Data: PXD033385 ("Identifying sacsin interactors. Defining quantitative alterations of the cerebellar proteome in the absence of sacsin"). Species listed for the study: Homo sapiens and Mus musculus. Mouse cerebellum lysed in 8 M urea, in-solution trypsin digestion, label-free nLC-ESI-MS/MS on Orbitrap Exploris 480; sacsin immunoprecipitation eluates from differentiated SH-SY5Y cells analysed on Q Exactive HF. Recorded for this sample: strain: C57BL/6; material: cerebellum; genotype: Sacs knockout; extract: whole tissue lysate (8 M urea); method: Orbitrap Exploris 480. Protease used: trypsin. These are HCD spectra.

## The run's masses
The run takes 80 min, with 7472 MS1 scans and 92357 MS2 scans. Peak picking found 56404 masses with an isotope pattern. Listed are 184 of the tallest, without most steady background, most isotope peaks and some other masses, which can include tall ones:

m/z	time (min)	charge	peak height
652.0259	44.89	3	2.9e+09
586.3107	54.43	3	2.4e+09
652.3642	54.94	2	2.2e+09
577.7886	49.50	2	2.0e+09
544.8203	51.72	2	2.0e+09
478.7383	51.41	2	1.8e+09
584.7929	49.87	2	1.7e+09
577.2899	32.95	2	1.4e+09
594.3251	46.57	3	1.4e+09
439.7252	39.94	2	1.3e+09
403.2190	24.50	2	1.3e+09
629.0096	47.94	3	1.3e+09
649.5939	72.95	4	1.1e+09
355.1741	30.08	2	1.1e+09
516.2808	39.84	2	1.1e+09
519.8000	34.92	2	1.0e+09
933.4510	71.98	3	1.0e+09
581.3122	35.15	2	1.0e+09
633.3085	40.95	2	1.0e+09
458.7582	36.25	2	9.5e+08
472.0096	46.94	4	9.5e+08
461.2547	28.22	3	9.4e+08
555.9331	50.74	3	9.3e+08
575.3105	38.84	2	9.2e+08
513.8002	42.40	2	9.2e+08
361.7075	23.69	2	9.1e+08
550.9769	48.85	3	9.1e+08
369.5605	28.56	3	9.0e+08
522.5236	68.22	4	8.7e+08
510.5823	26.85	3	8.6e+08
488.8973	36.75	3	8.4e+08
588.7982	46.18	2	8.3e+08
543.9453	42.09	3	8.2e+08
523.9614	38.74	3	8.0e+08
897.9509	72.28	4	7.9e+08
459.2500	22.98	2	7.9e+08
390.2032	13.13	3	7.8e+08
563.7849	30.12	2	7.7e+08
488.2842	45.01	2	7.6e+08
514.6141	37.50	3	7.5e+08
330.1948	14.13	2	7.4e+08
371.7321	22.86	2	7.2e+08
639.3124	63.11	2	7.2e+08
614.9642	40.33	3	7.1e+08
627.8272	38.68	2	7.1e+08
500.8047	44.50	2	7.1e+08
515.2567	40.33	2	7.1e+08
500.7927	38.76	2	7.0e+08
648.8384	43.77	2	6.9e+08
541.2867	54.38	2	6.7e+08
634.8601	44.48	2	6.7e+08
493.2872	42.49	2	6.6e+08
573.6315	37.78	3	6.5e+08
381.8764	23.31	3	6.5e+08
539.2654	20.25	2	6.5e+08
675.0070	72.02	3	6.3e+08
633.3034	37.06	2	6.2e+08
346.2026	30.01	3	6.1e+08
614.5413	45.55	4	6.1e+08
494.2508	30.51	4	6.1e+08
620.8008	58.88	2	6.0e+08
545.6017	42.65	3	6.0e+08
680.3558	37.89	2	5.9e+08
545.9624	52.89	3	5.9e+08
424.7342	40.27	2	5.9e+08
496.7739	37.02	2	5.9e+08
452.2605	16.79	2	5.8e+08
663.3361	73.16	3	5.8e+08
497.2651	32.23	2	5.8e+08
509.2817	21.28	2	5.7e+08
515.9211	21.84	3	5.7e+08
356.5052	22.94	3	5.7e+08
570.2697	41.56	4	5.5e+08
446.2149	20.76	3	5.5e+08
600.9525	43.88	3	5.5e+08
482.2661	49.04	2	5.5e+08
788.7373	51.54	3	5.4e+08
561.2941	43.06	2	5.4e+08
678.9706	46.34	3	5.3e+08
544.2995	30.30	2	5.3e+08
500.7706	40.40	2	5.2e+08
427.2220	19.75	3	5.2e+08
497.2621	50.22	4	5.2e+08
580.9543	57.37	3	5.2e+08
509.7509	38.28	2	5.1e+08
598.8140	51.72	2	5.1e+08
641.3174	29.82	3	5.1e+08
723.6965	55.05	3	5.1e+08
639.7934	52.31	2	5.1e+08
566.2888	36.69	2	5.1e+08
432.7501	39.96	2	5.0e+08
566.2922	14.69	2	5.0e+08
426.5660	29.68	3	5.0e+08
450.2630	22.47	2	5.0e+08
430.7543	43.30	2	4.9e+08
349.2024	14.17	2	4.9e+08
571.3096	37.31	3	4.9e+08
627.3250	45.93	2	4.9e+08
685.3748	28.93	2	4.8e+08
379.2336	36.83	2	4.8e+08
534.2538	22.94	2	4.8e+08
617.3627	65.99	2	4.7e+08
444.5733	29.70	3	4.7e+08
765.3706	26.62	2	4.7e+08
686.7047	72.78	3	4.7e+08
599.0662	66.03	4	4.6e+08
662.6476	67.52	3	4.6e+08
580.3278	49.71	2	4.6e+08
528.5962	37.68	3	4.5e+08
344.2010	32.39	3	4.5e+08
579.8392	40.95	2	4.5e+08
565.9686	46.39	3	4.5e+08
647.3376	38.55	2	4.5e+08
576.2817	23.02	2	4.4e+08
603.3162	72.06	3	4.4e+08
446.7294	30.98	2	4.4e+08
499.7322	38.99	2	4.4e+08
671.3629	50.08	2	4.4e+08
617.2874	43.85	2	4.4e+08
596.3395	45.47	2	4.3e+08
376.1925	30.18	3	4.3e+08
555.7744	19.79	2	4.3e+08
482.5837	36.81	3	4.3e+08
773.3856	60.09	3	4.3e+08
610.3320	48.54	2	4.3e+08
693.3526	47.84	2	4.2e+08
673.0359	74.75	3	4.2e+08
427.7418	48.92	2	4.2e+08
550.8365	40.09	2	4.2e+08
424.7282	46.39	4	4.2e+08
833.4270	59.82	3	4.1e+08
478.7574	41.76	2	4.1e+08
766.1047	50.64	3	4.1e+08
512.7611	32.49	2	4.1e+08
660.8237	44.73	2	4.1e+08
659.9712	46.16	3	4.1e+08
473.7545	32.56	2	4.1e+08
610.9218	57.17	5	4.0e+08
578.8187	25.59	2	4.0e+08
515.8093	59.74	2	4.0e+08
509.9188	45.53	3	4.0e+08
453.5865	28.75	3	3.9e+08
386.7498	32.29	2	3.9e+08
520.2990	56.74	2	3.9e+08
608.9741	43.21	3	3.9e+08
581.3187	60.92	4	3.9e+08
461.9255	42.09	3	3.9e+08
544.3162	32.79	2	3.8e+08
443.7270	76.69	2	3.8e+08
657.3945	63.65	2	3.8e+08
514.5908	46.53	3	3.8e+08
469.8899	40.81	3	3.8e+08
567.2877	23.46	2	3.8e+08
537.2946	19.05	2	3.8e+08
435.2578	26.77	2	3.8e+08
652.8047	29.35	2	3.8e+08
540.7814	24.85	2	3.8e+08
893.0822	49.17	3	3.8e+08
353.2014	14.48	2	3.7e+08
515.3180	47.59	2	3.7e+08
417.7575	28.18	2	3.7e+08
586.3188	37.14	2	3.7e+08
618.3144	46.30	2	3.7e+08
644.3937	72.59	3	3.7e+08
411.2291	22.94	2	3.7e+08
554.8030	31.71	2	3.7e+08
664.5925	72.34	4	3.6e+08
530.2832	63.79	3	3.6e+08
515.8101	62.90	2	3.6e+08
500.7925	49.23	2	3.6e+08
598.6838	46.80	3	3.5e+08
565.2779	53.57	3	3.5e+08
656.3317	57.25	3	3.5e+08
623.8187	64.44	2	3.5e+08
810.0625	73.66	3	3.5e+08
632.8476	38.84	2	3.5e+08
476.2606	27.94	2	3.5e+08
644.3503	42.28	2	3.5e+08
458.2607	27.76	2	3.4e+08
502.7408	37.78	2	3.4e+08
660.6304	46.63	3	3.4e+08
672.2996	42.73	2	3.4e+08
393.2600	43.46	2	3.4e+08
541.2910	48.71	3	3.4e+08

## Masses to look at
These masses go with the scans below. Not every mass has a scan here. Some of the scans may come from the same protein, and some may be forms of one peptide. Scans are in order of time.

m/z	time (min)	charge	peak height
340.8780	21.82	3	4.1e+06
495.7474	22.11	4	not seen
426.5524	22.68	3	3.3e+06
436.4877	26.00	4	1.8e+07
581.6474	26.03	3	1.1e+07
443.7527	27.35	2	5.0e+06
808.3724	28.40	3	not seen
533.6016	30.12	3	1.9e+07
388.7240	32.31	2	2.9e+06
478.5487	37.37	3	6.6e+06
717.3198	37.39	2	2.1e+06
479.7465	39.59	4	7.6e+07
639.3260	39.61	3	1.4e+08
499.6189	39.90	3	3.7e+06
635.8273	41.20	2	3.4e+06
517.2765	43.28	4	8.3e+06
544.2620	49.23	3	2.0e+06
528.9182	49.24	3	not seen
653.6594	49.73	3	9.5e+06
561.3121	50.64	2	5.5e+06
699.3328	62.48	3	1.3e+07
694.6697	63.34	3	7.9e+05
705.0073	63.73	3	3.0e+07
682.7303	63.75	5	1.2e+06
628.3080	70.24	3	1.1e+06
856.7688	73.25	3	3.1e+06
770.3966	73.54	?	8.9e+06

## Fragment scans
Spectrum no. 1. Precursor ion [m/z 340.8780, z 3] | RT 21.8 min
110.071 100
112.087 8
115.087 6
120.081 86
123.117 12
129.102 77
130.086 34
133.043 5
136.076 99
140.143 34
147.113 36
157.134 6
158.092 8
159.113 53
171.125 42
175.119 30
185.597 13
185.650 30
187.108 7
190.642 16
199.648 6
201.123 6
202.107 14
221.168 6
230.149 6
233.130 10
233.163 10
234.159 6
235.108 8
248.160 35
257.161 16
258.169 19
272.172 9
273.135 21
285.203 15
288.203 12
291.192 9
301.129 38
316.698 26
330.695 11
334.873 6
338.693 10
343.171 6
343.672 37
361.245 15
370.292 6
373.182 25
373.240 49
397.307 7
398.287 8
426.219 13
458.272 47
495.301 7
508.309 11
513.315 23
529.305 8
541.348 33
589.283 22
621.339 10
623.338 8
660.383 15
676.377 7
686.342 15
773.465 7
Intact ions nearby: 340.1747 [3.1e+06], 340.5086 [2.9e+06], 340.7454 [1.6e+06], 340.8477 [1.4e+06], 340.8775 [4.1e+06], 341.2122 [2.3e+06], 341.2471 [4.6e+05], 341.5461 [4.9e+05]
Annotated peaks: y1 +K = 147.11; y2 +T = 248.16; y3 +L = 361.25; y4 +F = 508.31; y5 +D = 623.34; b2 +RK = 285.20; b3 +I = 398.29; b3++ = 199.65; b4 +D = 513.32; b4++ = 257.16; b5 +F = 660.38; b5++ = 330.70; b6 +L = 773.47; y1-H2O = 129.10; y1-NH3 = 130.09; y2-H2O = 230.15; b3-H2O++ = 190.64; b4-H2O = 495.30; a3 = 370.29; precursor-H2O+++ = 334.87; imm R-NH3 = 112.09; imm F = 120.08
Peptide: RKIDFLTK - almost certain, 99%
Source protein: Prefoldin subunit 5 (Pfdn5, Q9WU28)

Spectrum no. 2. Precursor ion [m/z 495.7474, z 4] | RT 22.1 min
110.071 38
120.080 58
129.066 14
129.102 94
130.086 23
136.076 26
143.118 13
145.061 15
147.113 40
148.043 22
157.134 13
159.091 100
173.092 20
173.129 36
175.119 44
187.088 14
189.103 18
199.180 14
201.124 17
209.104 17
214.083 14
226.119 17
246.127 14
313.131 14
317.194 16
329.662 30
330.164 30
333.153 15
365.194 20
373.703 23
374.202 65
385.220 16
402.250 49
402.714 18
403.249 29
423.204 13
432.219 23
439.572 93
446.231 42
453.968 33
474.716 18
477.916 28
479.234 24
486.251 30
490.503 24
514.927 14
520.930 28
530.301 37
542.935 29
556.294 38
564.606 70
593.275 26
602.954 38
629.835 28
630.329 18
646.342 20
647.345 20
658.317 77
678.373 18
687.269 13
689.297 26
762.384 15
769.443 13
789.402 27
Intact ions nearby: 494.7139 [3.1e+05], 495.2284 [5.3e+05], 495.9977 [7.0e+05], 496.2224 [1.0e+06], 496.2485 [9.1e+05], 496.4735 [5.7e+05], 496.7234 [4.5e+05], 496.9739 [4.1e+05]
Annotated peaks: y1 +K = 147.11; y6 = 769.44; y6++ = 385.22; y10++ = 556.29; y11++ +F = 629.84; b2 +HA = 209.10; b4 +VG = 365.19; b5 +N = 479.23; b6 +N = 593.28; y1-H2O = 129.10; y1-NH3 = 130.09; imm H = 110.07; imm F = 120.08
Peptide: HAVGNNEFGAVDHERLSK - highly likely, 90%
Source protein: [Pyruvate dehydrogenase [acetyl-transferring]]-phosphatase 1, mitochondrial (Pdp1, Q3UV70)

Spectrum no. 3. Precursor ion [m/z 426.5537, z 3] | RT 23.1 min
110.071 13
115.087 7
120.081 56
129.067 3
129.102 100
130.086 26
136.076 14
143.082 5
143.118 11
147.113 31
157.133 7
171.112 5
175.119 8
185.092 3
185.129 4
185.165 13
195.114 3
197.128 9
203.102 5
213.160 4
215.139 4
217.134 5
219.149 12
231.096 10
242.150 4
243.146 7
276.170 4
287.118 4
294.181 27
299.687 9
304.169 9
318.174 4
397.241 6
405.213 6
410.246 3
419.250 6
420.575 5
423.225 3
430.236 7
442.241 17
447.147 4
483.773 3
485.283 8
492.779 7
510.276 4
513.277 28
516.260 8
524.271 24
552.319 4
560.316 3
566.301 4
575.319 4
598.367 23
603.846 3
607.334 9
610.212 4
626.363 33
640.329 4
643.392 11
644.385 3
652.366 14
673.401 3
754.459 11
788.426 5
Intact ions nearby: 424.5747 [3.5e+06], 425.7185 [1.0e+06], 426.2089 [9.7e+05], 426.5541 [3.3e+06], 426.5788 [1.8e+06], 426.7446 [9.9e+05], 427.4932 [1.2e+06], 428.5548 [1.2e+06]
Annotated peaks: y1 +K = 147.11; y4 +ERQ = 560.32; y5 +L = 673.40; y6 +D = 788.43; y7++ +A = 430.24; y9++ +GD = 516.26; b3 +FVG = 304.17; y1-H2O = 129.10; y1-NH3 = 130.09; a2 = 219.15; a3 = 276.17; imm F = 120.08
Peptide: FVGDADLERQK - almost certain, 99%
Source protein: Catenin delta-1 (Ctnnd1, P30999)
Likely also present: AVRDALKTEFK/3 at m/z 426.58, with b2 = 171.11; y2 = 294.18; y3 = 423.23; b4 = 442.24; b5 = 513.28; y4 = 524.27; b6 = 626.36; y5 = 652.37; b7 = 754.46

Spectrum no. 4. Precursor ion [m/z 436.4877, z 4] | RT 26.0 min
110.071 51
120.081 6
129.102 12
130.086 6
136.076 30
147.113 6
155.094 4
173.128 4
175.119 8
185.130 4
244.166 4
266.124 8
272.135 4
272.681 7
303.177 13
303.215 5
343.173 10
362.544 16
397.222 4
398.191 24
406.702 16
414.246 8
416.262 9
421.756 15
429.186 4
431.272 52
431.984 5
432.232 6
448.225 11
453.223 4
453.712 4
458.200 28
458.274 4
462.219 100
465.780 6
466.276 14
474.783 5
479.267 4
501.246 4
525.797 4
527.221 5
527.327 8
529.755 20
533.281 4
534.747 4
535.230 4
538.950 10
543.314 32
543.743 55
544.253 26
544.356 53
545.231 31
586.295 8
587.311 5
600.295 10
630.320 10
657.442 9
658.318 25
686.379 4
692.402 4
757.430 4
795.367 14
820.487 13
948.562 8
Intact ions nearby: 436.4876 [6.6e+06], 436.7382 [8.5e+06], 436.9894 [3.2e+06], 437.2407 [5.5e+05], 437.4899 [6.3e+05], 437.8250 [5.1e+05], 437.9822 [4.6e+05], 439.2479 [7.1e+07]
Annotated peaks: y1 +K = 147.11; y2 +R = 303.22; y3 +Q = 431.27; y4 +L = 544.36; y4++ = 272.68; y5 +L = 657.44; y7 +QY = 948.56; y7++ = 474.78; y8++ +H = 543.31; y8+++ = 362.54; b2 +RD = 272.14; b3 +A = 343.17; b4 +D = 458.20; b5 +S = 545.23; b6 +I = 658.32; b7 +H = 795.37; b7++ = 398.19; b8++ +Q = 462.22; b10++ +YL = 600.30; y1-H2O = 129.10; y1-NH3 = 130.09; y3-NH3 = 414.25; y4-NH3 = 527.33; y7-NH3++ = 466.28; b5-H2O = 527.22; b8-NH3++ = 453.71; b9-H2O++ = 534.75; a6 = 630.32; precursor-H2O++++ = 431.98; precursor-NH3++++ = 432.23; int HQ = 266.12; int HQY = 429.19; imm H = 110.07; imm Y = 136.08
Peptide: RDADSIHQYLLQRK - almost certain, 99%
Source protein: Puromycin-sensitive aminopeptidase (Npepps, Q11011)

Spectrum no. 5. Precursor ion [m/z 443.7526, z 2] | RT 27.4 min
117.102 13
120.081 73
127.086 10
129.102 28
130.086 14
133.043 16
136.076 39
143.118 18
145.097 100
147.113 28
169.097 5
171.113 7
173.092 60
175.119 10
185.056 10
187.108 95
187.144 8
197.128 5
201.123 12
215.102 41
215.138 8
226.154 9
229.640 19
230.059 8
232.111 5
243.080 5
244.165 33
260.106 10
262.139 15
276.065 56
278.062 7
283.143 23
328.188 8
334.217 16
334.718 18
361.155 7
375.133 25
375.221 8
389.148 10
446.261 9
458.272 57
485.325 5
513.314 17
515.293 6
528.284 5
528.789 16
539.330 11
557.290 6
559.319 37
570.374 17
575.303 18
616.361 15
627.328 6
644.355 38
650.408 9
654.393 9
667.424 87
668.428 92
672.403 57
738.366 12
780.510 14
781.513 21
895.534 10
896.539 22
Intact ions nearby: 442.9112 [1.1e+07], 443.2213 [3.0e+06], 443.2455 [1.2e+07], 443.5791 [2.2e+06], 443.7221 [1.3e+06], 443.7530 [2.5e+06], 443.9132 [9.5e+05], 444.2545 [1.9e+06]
Annotated peaks: y1 +R = 175.12; y4 +PVS = 458.27; y4++ = 229.64; y5 +T = 559.32; y6 +L = 672.40; b2 +DV = 215.10; b3 +L = 328.19; y6-H2O = 654.39; a2 = 187.11
Peptide: DVLTPVSR - highly likely, 95%
Source protein: Alpha-ketoglutarate-dependent dioxygenase FTO (Fto, Q8BGW1)
Likely also present: TAVC(cam)DIPPRGLK/3 at m/z 442.91, with y1 = 147.11; b2 = 173.09; y5 = 570.37; y6 = 667.42; y7 = 780.51; y8 = 895.53

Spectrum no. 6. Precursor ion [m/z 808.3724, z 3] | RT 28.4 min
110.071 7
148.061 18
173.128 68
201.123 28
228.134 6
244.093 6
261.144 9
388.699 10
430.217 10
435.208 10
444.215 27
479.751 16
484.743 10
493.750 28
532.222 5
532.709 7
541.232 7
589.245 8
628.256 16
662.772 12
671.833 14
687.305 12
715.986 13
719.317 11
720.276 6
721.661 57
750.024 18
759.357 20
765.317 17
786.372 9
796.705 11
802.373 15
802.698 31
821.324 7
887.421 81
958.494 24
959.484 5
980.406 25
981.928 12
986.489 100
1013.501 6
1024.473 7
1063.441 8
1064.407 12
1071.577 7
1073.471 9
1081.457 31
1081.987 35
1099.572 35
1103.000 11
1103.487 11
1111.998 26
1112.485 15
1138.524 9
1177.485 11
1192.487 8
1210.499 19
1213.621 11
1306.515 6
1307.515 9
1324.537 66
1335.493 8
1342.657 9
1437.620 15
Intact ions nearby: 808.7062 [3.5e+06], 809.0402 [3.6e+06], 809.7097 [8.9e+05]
Annotated peaks: y1 +E = 148.06; y2 +L = 261.14; y5 +HDD = 628.26; y6 +H = 765.32; y8 +SQ = 980.41; y9 +T = 1081.46; y9++ = 541.23; y10 +E = 1210.50; y11 +N = 1324.54; y11++ = 662.77; y12 +I = 1437.62; y12++ = 719.32; y19++ = 1112.00; b2 +TV = 201.12; b7 = 759.36; b8 +Q = 887.42; b8++ = 444.22; b9 +V = 986.49; b9++ = 493.75; b10 +I = 1099.57; b11 +N = 1213.62; b12 +E = 1342.66; b12++ = 671.83; b18++ = 1024.47; b19++ +D = 1081.99; b20++ +L = 1138.52; y9-H2O = 1063.44; y9-H2O++ = 532.22; y10-H2O = 1192.49; y11-NH3 = 1307.52; y19-H2O++ = 1103.00; y19-NH3++ = 1103.49; b8-H2O++ = 435.21; b9-H2O++ = 484.74; b19-NH3++ = 1073.47; a2 = 173.13; a9 = 958.49; a10 = 1071.58; precursor-H2O+++ = 802.37; precursor-NH3+++ = 802.70; int QV = 228.13; int NE = 244.09; imm H = 110.07
Peptide: TVETRDGQVINETSQHHDDLE - almost certain, 99%
Source protein: Vimentin (Vim, P20152)

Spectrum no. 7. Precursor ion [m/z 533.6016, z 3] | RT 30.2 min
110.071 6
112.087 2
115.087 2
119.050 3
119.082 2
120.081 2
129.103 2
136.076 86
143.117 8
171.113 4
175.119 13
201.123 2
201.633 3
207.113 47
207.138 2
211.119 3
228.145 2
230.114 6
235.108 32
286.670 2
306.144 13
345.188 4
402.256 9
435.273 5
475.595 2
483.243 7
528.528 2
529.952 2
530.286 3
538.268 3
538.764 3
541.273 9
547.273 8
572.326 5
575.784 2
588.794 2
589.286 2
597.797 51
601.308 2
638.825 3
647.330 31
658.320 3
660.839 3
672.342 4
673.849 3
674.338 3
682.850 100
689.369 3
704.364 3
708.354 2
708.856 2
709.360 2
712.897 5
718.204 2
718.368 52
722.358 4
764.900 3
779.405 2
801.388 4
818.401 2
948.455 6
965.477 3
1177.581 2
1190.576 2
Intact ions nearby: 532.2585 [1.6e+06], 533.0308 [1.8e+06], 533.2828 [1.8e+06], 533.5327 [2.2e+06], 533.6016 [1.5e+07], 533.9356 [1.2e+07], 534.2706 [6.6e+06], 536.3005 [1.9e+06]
Annotated peaks: y1 +R = 175.12; y3 +AR = 402.26; y3++ = 201.63; y6 +ATD = 689.37; y6++ = 345.19; y8 +FE = 965.48; y8++ = 483.24; y9++ +Q = 547.27; y10++ +T = 597.80; y11++ +V = 647.33; y12++ +A = 682.85; y13++ +A = 718.37; b2 +YA = 235.11; b3 +A = 306.14; y5-NH3 = 601.31; y6-NH3 = 672.34; y7-NH3 = 801.39; y8-NH3 = 948.46; y9-H2O++ = 538.27; y9-NH3++ = 538.76; y10-H2O++ = 588.79; y10-NH3++ = 589.29; y12-H2O++ = 673.85; y12-NH3++ = 674.34; y13-H2O++ = 709.36; a2 = 207.11; int AV-CO = 143.12; int AV = 171.11; int VT = 201.12; int AR = 228.15; int TQ = 230.11; imm R-NH3 = 112.09; imm F = 120.08; imm Y = 136.08
Peptide: YAAVTQFEATDARR - almost certain, 99%
Source protein: Puromycin-sensitive aminopeptidase (Npepps, Q11011) (or a close relative)

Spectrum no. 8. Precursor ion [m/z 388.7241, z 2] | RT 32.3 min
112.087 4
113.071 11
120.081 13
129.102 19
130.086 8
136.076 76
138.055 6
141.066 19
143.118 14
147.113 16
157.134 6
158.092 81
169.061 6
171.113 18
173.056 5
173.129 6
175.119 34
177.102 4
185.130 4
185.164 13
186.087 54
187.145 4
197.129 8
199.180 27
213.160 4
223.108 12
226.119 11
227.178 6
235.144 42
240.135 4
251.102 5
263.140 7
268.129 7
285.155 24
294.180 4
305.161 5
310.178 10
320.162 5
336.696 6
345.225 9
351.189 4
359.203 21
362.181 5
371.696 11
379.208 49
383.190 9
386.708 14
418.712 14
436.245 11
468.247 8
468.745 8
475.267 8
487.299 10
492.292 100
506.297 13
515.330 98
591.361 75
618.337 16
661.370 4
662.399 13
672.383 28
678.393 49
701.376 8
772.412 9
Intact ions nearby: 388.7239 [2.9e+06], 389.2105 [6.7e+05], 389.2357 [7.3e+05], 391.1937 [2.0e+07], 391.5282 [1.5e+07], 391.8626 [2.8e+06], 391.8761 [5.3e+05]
Annotated peaks: y1 +R = 175.12; y3 +GF = 379.21; y4 +L = 492.29; y5 +V = 591.36; y6 +A = 662.40; b2 +NA = 186.09; b3 +V = 285.16; y2-NH3 = 305.16; y3-NH3 = 362.18; y4-NH3 = 475.27; b2-NH3 = 169.06; b3-NH3 = 268.13; a2 = 158.09; imm R-NH3 = 112.09; imm F = 120.08
Peptide: NAVLGFR - almost certain, 99%
Source protein: D-amino-acid oxidase (Dao, P18894)

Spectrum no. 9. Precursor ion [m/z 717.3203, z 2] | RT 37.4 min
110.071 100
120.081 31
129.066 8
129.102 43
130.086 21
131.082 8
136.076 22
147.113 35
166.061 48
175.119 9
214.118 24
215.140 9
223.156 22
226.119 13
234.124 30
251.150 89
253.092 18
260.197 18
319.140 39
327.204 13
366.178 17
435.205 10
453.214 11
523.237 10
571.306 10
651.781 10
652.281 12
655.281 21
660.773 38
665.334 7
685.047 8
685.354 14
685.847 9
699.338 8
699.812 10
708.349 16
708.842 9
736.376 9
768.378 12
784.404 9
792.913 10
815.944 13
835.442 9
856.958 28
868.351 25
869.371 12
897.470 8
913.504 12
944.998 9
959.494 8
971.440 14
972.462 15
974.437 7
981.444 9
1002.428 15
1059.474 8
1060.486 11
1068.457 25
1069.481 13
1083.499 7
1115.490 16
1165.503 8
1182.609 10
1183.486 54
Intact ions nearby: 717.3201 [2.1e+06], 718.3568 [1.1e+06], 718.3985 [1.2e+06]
Annotated peaks: y2 +HY = 319.14; y4 +GF = 523.24; y5 +E = 652.28; y7 +SE = 868.35; y8 +I = 981.44; y9 +S = 1068.46; y10 +D = 1183.49; y11++ +H = 660.77; b2 +LH = 251.15; b3 +D = 366.18; b4 +S = 453.21; b10 = 1115.49; y11-H2O++ = 651.78; b4-H2O = 435.21; a2 = 223.16; int HD = 253.09; imm H = 110.07; imm F = 120.08; imm Y = 136.08
Peptide: LHDSISEEGFHY - almost certain, 99%
Source protein: Calcium/calmodulin-dependent protein kinase type II subunit beta (Camk2b, P28652) (or a close relative)

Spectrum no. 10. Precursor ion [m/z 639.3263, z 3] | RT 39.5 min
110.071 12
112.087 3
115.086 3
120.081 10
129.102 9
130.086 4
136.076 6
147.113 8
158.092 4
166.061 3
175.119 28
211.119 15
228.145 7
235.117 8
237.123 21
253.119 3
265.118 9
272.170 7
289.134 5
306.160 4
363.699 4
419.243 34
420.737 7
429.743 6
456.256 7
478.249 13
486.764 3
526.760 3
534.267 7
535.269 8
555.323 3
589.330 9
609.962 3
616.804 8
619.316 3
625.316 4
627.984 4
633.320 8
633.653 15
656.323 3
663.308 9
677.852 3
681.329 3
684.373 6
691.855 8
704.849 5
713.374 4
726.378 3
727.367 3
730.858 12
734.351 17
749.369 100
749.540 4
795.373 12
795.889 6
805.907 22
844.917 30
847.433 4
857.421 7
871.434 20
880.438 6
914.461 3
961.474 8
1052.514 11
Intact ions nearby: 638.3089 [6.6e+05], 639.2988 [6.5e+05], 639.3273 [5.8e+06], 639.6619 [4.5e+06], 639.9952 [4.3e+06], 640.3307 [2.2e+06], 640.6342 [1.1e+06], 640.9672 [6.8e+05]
Annotated peaks: y1 +R = 175.12; y2 +M = 306.16; y3 +I = 419.24; y4 +D = 534.27; y5 +E = 663.31; y6 +A = 734.35; y7 +L = 847.43; y8 +N = 961.47; y10++ +RD = 616.80; y11++ +E = 681.33; y12++ +V = 730.86; y13++ +E = 795.37; y14++ +V = 844.92; b2 +AR = 228.15; b4 +VE = 456.26; b5 +V = 555.32; b6 +E = 684.37; b7++ +R = 420.74; b8++ +D = 478.25; b9++ +N = 535.27; b12++ +LAE = 691.86; b13++ +D = 749.37; b14++ +I = 805.91; b15++ +M = 871.43; y1-NH3 = 158.09; y2-NH3 = 289.13; y15-NH3++ = 914.46; b2-NH3 = 211.12; b9-NH3 = 1052.51; b9-NH3++ = 526.76; precursor-H2O+++ = 633.32; precursor-NH3+++ = 633.65; imm R-NH3 = 112.09
Peptide: ARVEVERDNLAEDIMR - almost certain, 99%
Source protein: Vimentin (Vim, P20152)

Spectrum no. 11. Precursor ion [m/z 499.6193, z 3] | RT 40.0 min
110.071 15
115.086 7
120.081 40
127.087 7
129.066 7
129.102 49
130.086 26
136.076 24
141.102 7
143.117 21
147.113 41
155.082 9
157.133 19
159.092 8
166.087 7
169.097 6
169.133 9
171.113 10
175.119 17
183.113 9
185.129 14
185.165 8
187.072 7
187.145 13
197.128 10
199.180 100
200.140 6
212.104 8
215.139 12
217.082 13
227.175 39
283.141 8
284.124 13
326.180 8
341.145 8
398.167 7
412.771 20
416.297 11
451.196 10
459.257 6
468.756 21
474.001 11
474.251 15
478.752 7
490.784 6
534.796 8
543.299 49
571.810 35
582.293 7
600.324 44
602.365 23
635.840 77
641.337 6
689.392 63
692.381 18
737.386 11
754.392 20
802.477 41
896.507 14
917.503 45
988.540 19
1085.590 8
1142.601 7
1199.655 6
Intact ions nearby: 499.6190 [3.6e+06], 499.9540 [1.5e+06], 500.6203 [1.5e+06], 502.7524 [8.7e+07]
Annotated peaks: y1 +K = 147.11; y3 +LR = 416.30; y5 +GE = 602.37; y6 +S = 689.39; y7 +L = 802.48; y8 +D = 917.50; y8++ = 459.26; y9 +A = 988.54; y10 +P = 1085.59; y10++ = 543.30; y11++ +G = 571.81; y12++ +G = 600.32; y13++ +A = 635.84; y14++ +L = 692.38; b2 +IL = 227.18; y1-H2O = 129.10; y1-NH3 = 130.09; y3-NH3++ = 200.14; a2 = 199.18; int GP-CO = 127.09; int AG = 129.07; int PA-CO = 141.10; int GP = 155.08; int LA-CO = 157.13; int PA = 169.10; int LA = 185.13; int AD = 187.07; int GGP = 212.10; int AGGP = 283.14; int PAD = 284.12; int GPAD = 341.15
Peptide: ILAGGPADLSGELRK - almost certain, 99%
Source protein: Disks large homolog 4 (Dlg4, Q62108) (or a close relative)

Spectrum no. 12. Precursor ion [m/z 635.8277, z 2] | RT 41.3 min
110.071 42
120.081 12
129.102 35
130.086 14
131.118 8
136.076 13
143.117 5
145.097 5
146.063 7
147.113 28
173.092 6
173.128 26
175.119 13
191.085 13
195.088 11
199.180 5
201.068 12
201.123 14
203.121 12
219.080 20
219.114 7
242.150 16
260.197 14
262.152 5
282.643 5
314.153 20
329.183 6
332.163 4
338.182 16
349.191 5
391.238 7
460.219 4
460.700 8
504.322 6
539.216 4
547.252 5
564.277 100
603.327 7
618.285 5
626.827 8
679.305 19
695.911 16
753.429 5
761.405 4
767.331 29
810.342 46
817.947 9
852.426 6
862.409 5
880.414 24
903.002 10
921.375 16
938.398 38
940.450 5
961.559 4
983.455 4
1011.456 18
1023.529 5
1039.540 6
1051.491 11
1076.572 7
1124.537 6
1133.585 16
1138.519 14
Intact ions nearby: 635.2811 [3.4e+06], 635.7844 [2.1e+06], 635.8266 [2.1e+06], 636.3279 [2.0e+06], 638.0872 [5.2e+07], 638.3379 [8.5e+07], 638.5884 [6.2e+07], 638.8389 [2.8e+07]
Annotated peaks: y1 +K = 147.11; y2 +L = 260.20; y3 +M = 391.24; y4 +I = 504.32; y10 = 1076.57; y11 +G = 1133.59; b2 +HG = 195.09; b6 = 539.22; b8 +LD = 767.33; b9 +I = 880.41; b10 +M = 1011.46; b11 +L = 1124.54; y1-H2O = 129.10; y1-NH3 = 130.09; b9-H2O = 862.41; a9 = 852.43; a10 = 983.46; precursor-H2O++ = 626.83; imm H = 110.07
Peptide: HGDGATLDIMLK - almost certain, 99%
Source protein: Puromycin-sensitive aminopeptidase (Npepps, Q11011)

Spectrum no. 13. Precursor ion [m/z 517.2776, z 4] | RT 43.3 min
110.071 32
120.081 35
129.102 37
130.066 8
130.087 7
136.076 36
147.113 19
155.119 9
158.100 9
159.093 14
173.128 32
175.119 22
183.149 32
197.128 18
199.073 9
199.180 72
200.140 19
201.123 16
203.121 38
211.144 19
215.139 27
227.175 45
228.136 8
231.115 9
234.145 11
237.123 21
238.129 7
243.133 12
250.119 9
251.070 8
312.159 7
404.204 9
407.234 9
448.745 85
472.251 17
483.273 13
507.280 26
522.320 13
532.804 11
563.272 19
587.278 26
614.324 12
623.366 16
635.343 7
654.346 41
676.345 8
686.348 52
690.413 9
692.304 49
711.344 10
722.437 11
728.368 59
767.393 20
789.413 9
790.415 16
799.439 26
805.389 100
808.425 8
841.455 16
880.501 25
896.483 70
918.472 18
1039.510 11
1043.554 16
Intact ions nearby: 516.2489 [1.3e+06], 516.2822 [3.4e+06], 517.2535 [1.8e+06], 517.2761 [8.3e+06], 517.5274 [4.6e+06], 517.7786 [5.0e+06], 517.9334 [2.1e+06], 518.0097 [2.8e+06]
Annotated peaks: y1 +K = 147.11; y2 +S = 234.15; y4 +TH = 472.25; y5 +D = 587.28; y6 +V = 686.35; y8 +PL = 896.48; y8++ = 448.75; b2 +NL = 228.14; b5 +RET = 614.32; b6 +N = 728.37; b7 +L = 841.46; y1-H2O = 129.10; y1-NH3 = 130.09; b6-NH3 = 711.34; b9-H2O = 1039.51; b14-NH3++ = 789.41; a2 = 200.14; imm H = 110.07
Peptide: NLRETNLESLPLVDTHSK - almost certain, 99%
Source protein: Vimentin (Vim, P20152)

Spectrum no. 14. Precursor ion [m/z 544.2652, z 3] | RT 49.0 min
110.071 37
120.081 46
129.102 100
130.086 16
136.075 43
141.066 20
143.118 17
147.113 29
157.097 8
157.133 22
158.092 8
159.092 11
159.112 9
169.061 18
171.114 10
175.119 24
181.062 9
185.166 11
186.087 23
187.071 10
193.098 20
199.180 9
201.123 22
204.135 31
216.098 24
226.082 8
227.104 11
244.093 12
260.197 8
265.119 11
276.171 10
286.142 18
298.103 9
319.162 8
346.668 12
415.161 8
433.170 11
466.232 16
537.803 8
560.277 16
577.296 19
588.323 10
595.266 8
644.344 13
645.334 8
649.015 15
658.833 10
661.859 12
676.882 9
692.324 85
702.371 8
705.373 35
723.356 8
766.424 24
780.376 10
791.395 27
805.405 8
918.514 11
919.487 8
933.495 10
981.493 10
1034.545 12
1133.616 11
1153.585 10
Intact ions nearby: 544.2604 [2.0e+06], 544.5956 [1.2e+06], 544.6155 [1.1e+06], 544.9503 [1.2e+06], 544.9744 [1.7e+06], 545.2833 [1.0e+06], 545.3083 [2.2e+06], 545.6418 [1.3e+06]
Annotated peaks: y1 +K = 147.11; y2 +G = 204.14; y3 +D = 319.16; y4 +F = 466.23; y5 +E = 595.27; y6 +P = 692.32; y6++ = 346.67; y7 +V = 791.40; y8 +K = 919.49; y10 +SF = 1153.59; y10++ = 577.30; y11++ +Y = 658.83; y12++ +E = 723.36; y13++ +N = 780.38; b2 +AN = 186.09; y1-H2O = 129.10; y1-NH3 = 130.09; b2-NH3 = 169.06; b3-NH3 = 298.10; a2 = 158.09; imm F = 120.08; imm Y = 136.08
Peptide: ANEYSFKVPEFDGK - almost certain, 99%
Source protein: [Pyruvate dehydrogenase [acetyl-transferring]]-phosphatase 1, mitochondrial (Pdp1, Q3UV70)

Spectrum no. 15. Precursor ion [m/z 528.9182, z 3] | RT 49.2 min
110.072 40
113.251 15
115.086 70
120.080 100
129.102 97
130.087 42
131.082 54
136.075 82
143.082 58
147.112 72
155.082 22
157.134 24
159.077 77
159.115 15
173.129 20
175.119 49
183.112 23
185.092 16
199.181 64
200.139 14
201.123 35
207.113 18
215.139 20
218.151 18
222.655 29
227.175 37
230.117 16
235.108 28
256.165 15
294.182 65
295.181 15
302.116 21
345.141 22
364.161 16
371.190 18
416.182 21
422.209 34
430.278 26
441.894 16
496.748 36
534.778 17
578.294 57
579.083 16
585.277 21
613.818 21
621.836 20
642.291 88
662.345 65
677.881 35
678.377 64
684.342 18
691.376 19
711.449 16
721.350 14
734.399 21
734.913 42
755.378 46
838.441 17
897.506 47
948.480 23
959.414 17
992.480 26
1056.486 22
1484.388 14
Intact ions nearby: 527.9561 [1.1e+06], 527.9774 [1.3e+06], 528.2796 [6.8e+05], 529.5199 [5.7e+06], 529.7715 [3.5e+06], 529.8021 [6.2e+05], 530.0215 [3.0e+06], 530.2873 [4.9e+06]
Annotated peaks: y1 +K = 147.11; y2 +A = 218.15; y4 +GM(ox) = 422.21; y5 +Y = 585.28; y6 +G = 642.29; y7 +I = 755.38; y9 +GM(ox) = 959.41; y10 +P = 1056.49; b2 +AA = 143.08; b3 +L = 256.17; b4 +D = 371.19; y1-H2O = 129.10; y1-NH3 = 130.09; y2-H2O = 200.14; y2-NH3 = 201.12; y6-CH4SO = 578.29; y7-CH4SO = 691.38; a2 = 115.09; int PGM(ox) = 302.12; imm Y = 136.08
Peptide: AALDGTPGM(ox)IGYGM(ox)AK - almost certain, 99%
Source protein: Dihydropteridine reductase (Qdpr, Q8BVI4)

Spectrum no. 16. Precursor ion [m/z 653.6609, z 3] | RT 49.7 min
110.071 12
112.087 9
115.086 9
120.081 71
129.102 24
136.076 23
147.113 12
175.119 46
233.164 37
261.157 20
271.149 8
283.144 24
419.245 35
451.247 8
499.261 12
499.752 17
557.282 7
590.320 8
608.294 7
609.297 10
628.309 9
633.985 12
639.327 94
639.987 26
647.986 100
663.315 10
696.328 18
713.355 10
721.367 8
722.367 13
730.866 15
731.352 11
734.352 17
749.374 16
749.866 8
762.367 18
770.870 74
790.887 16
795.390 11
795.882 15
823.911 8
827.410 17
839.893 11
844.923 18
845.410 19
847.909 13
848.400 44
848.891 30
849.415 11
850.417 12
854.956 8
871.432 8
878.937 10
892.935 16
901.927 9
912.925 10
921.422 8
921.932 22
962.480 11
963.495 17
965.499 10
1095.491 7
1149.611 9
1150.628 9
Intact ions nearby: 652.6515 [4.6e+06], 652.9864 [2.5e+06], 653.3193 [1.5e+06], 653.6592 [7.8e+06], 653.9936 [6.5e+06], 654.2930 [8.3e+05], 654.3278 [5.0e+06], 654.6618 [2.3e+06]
Annotated peaks: y1 +R = 175.12; y3 +IM = 419.25; y5 +ED = 663.32; y6 +A = 734.35; y12++ = 730.87; y13++ +E = 795.39; y14++ +V = 844.92; b2 +(carb)-AR = 271.15; b4 +VE = 499.26; b8++ = 499.75; b12++ = 713.36; b13++ +D = 770.87; b14++ +I = 827.41; b15++ +M = 892.94; y10-NH3++ = 608.29; b13-NH3++ = 762.37; precursor-NH3+++ = 647.99; imm R-NH3 = 112.09
Peptide: (carb)-ARVEVERDNLAEDIMR - about even, 45%
Source protein: Vimentin (Vim, P20152), if the peptide is right

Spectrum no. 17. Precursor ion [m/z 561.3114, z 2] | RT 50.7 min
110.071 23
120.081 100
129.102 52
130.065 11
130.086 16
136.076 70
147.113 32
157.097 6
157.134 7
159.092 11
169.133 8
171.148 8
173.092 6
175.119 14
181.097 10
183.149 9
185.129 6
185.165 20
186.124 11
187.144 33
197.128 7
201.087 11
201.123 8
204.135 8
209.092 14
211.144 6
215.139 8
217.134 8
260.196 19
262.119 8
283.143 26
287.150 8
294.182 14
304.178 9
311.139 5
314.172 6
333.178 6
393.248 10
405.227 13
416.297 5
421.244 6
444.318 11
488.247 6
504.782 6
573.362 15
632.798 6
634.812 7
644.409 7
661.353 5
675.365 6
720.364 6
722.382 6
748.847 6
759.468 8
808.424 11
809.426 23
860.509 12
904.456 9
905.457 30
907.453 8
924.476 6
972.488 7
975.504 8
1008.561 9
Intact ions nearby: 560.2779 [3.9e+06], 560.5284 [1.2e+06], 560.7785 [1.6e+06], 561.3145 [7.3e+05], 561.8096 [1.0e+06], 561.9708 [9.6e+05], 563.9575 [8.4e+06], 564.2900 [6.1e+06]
Annotated peaks: y1 +K = 147.11; y2 +G = 204.14; y3 +E = 333.18; y7 = 759.47; y8 +T = 860.51; b2 +FN = 262.12; y1-H2O = 129.10; y1-NH3 = 130.09; y2-H2O = 186.12; imm F = 120.08
Peptide: FNTSLLLEGK - more likely than not, 80%; else TVIFVATGEGK - less likely, 10%
Different peptides fit this precursor.
Source protein: D-amino-acid oxidase (Dao, P18894), if the peptide is right

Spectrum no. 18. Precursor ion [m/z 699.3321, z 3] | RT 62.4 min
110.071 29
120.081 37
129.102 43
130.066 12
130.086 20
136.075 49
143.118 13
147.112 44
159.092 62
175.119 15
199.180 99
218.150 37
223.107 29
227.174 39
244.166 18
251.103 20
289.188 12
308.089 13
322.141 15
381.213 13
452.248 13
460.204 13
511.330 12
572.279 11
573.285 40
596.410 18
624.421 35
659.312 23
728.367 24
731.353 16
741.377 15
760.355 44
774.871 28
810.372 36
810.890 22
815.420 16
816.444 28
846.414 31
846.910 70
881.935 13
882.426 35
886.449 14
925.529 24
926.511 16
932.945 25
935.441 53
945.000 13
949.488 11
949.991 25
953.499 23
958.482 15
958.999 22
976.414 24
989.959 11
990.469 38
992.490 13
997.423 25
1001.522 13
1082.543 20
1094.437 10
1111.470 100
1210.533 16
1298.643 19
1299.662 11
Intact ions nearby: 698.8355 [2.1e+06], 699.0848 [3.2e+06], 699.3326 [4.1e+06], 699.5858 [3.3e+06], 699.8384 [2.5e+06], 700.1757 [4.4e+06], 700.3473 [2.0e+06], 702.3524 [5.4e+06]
Annotated peaks: y1 +K = 147.11; y2 +A = 218.15; y3 +Y = 381.21; y4 +A = 452.25; y6 +FE = 728.37; y9 +N(-nh3)GD = 997.42; y10 +N = 1111.47; y11 +V = 1210.53; b4 = 460.20; b5 +L = 573.29; b7 +IE = 815.42; b8 +A = 886.45; y1-H2O = 129.10; y1-NH3 = 130.09; y10-NH3 = 1094.44; y15-NH3++ = 810.37; b10-NH3 = 1082.54; imm F = 120.08; imm Y = 136.08
Peptide: TTEQLIEAVNN(-nh3)GDFEAYAK - about even, 50%; else TTEQLIEAVN(-nh3)NGDFEAYAK - less likely, 20%
Localization is not certain.
Source protein: Calcium/calmodulin-dependent protein kinase type II subunit beta (Camk2b, P28652), if the peptide is right

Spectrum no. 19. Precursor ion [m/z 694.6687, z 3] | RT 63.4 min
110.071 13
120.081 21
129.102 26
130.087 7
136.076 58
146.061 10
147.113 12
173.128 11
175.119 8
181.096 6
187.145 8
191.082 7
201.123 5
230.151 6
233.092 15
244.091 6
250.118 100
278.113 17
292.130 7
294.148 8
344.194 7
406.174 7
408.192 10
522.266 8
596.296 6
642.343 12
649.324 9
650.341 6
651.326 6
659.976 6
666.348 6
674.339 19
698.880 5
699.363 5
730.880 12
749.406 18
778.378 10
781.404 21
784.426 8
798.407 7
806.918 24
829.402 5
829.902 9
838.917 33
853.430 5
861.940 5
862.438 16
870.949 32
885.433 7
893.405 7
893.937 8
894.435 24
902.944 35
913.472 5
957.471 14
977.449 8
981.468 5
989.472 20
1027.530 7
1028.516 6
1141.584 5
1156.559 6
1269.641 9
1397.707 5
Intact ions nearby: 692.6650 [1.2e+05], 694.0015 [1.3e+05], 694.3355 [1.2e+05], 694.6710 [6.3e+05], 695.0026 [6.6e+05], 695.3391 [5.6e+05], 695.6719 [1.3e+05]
Annotated peaks: y1 +K = 147.11; y2 +M(ox) = 294.15; y3 +N = 408.19; y6 +EIQ = 778.38; y7 +D = 893.41; y11++ = 674.34; y12++ +I = 730.88; y13++ +T = 781.40; y14++ +D = 838.92; y15++ +Q = 902.94; b2 +NY = 278.11; b3 +Q = 406.17; y1-H2O = 129.10; y1-NH3 = 130.09; y2-CH4SO = 230.15; y3-CH4SO = 344.19; y11-CH4SO++ = 642.34; y12-CH4SO++ = 698.88; y13-CH4SO++ = 749.41; y14-CH4SO++ = 806.92; y15-CH4SO++ = 870.95; y15-H2O++ = 893.94; y15-NH3++ = 894.44; b9-H2O++ = 522.27; b14-NH3++ = 829.40; a2 = 250.12; int QD = 244.09; int YQ = 292.13; imm Y = 136.08; b14-NH3++ isotope = 829.90
Peptide: NYQDTIGRLQDEIQNM(ox)K - almost certain, 99%
Source protein: Vimentin (Vim, P20152)

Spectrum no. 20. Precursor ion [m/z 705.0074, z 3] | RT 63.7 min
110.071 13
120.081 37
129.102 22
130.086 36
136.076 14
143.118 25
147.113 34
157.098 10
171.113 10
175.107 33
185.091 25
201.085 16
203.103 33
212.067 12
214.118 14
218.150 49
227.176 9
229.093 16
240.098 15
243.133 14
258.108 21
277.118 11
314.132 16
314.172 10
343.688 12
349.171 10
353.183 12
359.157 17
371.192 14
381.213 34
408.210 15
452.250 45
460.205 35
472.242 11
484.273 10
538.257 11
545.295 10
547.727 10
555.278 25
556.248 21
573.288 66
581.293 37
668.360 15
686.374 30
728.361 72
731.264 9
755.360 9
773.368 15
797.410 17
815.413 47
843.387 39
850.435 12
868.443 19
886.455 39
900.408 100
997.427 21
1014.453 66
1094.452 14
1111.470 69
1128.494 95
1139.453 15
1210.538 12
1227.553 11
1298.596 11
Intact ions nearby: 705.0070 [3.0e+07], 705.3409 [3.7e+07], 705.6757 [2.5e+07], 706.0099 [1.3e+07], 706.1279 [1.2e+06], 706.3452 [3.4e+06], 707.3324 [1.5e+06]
Annotated peaks: y1 +K = 147.11; y2 +A = 218.15; y3 +Y = 381.21; y4 +A = 452.25; y5 +E = 581.29; y6 +F = 728.36; y7 +D = 843.39; y8 +G = 900.41; y9 +N = 1014.45; y10 +N = 1128.49; y11 +V = 1227.55; y12 +A = 1298.60; b2 +TT = 203.10; b4 +EQ = 460.21; b5 +L = 573.29; b6 +I = 686.37; b7 +E = 815.41; b8 +A = 886.46; y1-H2O = 129.10; y1-NH3 = 130.09; y9-NH3 = 997.43; y10-NH3 = 1111.47; y11-NH3 = 1210.54; b2-H2O = 185.09; b3-H2O = 314.13; b5-H2O = 555.28; b6-H2O = 668.36; b7-H2O = 797.41; b8-H2O = 868.44; a2 = 175.11; a5 = 545.30; int AV-CO = 143.12; int AV = 171.11; int EA = 201.09; int VN = 214.12; int LI = 227.18; int NN = 229.09; int EQ-H2O = 240.10; int IE = 243.13; int EQ = 258.11; int FE = 277.12; int IEA = 314.17; int EQL-H2O = 353.18; int TEQ = 359.16; int EQL = 371.19; int TEQL = 472.24; int EQLI = 484.27; imm F = 120.08; imm Y = 136.08
Peptide: TTEQLIEAVNNGDFEAYAK - almost certain, 99%
Source protein: Calcium/calmodulin-dependent protein kinase type II subunit beta (Camk2b, P28652)

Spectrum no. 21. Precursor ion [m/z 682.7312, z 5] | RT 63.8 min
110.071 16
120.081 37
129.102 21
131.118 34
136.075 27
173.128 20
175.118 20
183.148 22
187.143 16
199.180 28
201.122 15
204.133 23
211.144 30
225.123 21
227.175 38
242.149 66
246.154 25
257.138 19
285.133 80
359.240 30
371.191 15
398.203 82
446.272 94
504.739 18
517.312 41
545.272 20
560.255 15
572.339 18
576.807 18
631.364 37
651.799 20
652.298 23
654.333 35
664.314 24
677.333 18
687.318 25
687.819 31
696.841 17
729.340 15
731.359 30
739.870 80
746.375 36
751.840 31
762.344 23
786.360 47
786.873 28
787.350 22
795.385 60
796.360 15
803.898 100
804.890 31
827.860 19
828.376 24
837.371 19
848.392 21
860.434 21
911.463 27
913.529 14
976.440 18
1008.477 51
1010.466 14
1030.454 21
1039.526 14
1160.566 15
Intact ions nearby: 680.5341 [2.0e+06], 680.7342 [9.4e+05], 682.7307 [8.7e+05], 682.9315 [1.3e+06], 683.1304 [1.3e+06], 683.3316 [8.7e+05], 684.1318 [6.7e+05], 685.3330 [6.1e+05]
Annotated peaks: y1 +R = 175.12; y2 +A = 246.15; y3 +L = 359.24; y4 +S = 446.27; y5 +A = 517.31; y7 +DN = 746.38; y13++ = 739.87; y14++ +Q = 803.90; y15++ +L = 860.43; b2 +LQ = 242.15; b3 +E = 371.19; b10++ = 651.80; b11++ +A = 687.32; b12++ +E = 751.84; y7-NH3 = 729.34; y13-NH3++ = 731.36; y14-NH3++ = 795.39; b2-NH3 = 225.12; b13-H2O++ = 786.36; b14-NH3++ = 837.37; int SL-CO = 173.13; int SL = 201.12; imm F = 120.08; b10++ isotope = 652.30; b11++ isotope = 687.82
Peptide: LQEEM(ox)LQREEAESTLQSFRQDVDNASLAR - almost certain, 99%
Source protein: Vimentin (Vim, P20152)

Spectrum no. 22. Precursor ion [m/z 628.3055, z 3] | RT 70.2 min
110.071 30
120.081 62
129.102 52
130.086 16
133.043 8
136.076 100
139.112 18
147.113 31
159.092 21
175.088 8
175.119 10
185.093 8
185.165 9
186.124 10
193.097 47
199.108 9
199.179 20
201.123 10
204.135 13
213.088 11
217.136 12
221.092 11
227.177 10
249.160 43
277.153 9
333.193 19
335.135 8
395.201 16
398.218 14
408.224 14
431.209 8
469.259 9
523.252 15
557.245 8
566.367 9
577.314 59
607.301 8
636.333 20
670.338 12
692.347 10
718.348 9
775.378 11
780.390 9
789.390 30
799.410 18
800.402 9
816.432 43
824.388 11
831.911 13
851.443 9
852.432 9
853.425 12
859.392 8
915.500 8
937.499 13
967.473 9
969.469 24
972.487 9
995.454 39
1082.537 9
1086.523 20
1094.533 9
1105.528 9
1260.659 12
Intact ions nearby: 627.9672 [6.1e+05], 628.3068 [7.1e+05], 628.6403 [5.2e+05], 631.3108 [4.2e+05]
Annotated peaks: y1 +K = 147.11; y2 +W = 333.19; y4 +PF = 577.31; y5 +D = 692.35; y6 +P = 789.39; y6++ = 395.20; y11++ = 718.35; y13++ +NL = 831.91; b2 +GY = 221.09; b3 +N = 335.14; b8 = 995.45; b9 +V = 1094.53; y1-H2O = 129.10; y1-NH3 = 130.09; a2 = 193.10; int PD-CO = 185.09; int PD = 213.09; int PFW = 431.21; imm F = 120.08; imm Y = 136.08; imm W = 159.09
Peptide: GYNLFRDEVPDPFWK - almost certain, 99%
Source protein: D-amino-acid oxidase (Dao, P18894)

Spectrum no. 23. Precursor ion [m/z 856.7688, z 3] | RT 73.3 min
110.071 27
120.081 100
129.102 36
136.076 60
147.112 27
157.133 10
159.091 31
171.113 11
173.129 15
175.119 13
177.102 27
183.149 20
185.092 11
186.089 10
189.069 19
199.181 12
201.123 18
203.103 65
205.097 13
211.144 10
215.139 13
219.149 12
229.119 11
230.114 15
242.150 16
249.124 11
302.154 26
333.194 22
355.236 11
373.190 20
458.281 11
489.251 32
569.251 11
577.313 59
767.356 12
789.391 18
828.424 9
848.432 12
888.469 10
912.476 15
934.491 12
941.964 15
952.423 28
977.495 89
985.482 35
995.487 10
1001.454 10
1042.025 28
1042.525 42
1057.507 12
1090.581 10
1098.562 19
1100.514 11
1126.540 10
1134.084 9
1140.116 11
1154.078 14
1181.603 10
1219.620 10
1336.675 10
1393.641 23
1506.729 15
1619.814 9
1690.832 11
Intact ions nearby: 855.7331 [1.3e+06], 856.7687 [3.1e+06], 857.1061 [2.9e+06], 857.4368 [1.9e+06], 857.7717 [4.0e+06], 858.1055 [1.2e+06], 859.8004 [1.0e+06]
Compared with scan 22, the neutral mass is about 685.39 Da heavier. Recurring here: scan 22's y1, y2, y4 and y6.
Annotated peaks: y1 +K = 147.11; y2 +W = 333.19; y4 +PF = 577.31; y6 +PD = 789.39; y7 +V = 888.47; y15++ = 941.96; y16++ +S = 985.48; y17++ +I = 1042.03; y18++ +L = 1098.56; y19++ +A = 1134.08; b2 +MG = 189.07; b3 +L = 302.15; b4 +A = 373.19; y1-H2O = 129.10; y20-H2O++ = 1181.60; int GLA = 242.15; int GLAL = 355.24; imm F = 120.08; imm Y = 136.08; imm W = 159.09; y17++ isotope = 1042.53
Peptide: MGLALISGYNLFRDEVPDPFWK - almost certain, 99%
Source protein: D-amino-acid oxidase (Dao, P18894)

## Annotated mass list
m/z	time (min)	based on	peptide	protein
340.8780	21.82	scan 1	RKIDFLTK	Pfdn5
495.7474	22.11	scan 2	HAVGNNEFGAVDHERLSK	Pdp1
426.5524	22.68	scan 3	FVGDADLERQK	Ctnnd1
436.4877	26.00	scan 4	RDADSIHQYLLQRK	Npepps
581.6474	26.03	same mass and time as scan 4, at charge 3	RDADSIHQYLLQRK	Npepps
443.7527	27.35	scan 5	DVLTPVSR	Fto
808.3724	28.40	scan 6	TVETRDGQVINETSQHHDDLE	Vim
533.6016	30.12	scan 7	YAAVTQFEATDARR	Npepps (or a close relative)
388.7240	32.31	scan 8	NAVLGFR	Dao
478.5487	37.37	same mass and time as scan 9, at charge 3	LHDSISEEGFHY	Camk2b (or a close relative)
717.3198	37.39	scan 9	LHDSISEEGFHY	Camk2b (or a close relative)
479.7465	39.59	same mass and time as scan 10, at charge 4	ARVEVERDNLAEDIMR	Vim
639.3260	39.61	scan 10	ARVEVERDNLAEDIMR	Vim
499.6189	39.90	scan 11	ILAGGPADLSGELRK	Dlg4 (or a close relative)
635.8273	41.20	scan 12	HGDGATLDIMLK	Npepps
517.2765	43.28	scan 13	NLRETNLESLPLVDTHSK	Vim
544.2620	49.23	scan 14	ANEYSFKVPEFDGK	Pdp1
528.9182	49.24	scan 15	AALDGTPGM(ox)IGYGM(ox)AK	Qdpr
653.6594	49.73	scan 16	(carb)-ARVEVERDNLAEDIMR (only a guess)	Vim, if the peptide is right
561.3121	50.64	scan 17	FNTSLLLEGK (uncertain)	Dao, if the peptide is right
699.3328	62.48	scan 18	TTEQLIEAVNN(-nh3)GDFEAYAK (uncertain)	Camk2b, if the peptide is right
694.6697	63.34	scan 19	NYQDTIGRLQDEIQNM(ox)K	Vim
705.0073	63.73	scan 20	TTEQLIEAVNNGDFEAYAK	Camk2b
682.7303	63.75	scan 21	LQEEM(ox)LQREEAESTLQSFRQDVDNASLAR	Vim
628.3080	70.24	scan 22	GYNLFRDEVPDPFWK	Dao
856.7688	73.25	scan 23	MGLALISGYNLFRDEVPDPFWK	Dao
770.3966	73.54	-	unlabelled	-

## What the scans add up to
- Scans 2 and 14: 2 peptides of [Pyruvate dehydrogenase [acetyl-transferring]]-phosphatase 1, mitochondrial (Pdp1, Q3UV70). These scans cover residues 91-104 and 485-502 of its 538 residues.
- Scans 4, 7 and 12: 3 peptides of Puromycin-sensitive aminopeptidase (Npepps, Q11011). These scans cover residues 174-187, 755-766 and 901-914 of its 920 residues. 1 of the peptides could also come from a close relative.
- Scans 6, 10, 13, 19 and 21: 5 peptides of Vimentin (Vim, P20152). These scans cover residues 169-184, 189-217, 357-373, 422-439 and 446-466 of its 466 residues. Scan 16 may belong here too.
- Scans 8, 22 and 23: 3 peptides of D-amino-acid oxidase (Dao, P18894). These scans cover residues 86-114 of its 345 residues. Scan 17 may belong here too.
- Scans 9 and 20: 2 peptides of Calcium/calmodulin-dependent protein kinase type II subunit beta (Camk2b, P28652). These scans cover residues 76-87 and 417-435 of its 542 residues. 1 of the peptides could also come from a close relative. Scan 18 may belong here too.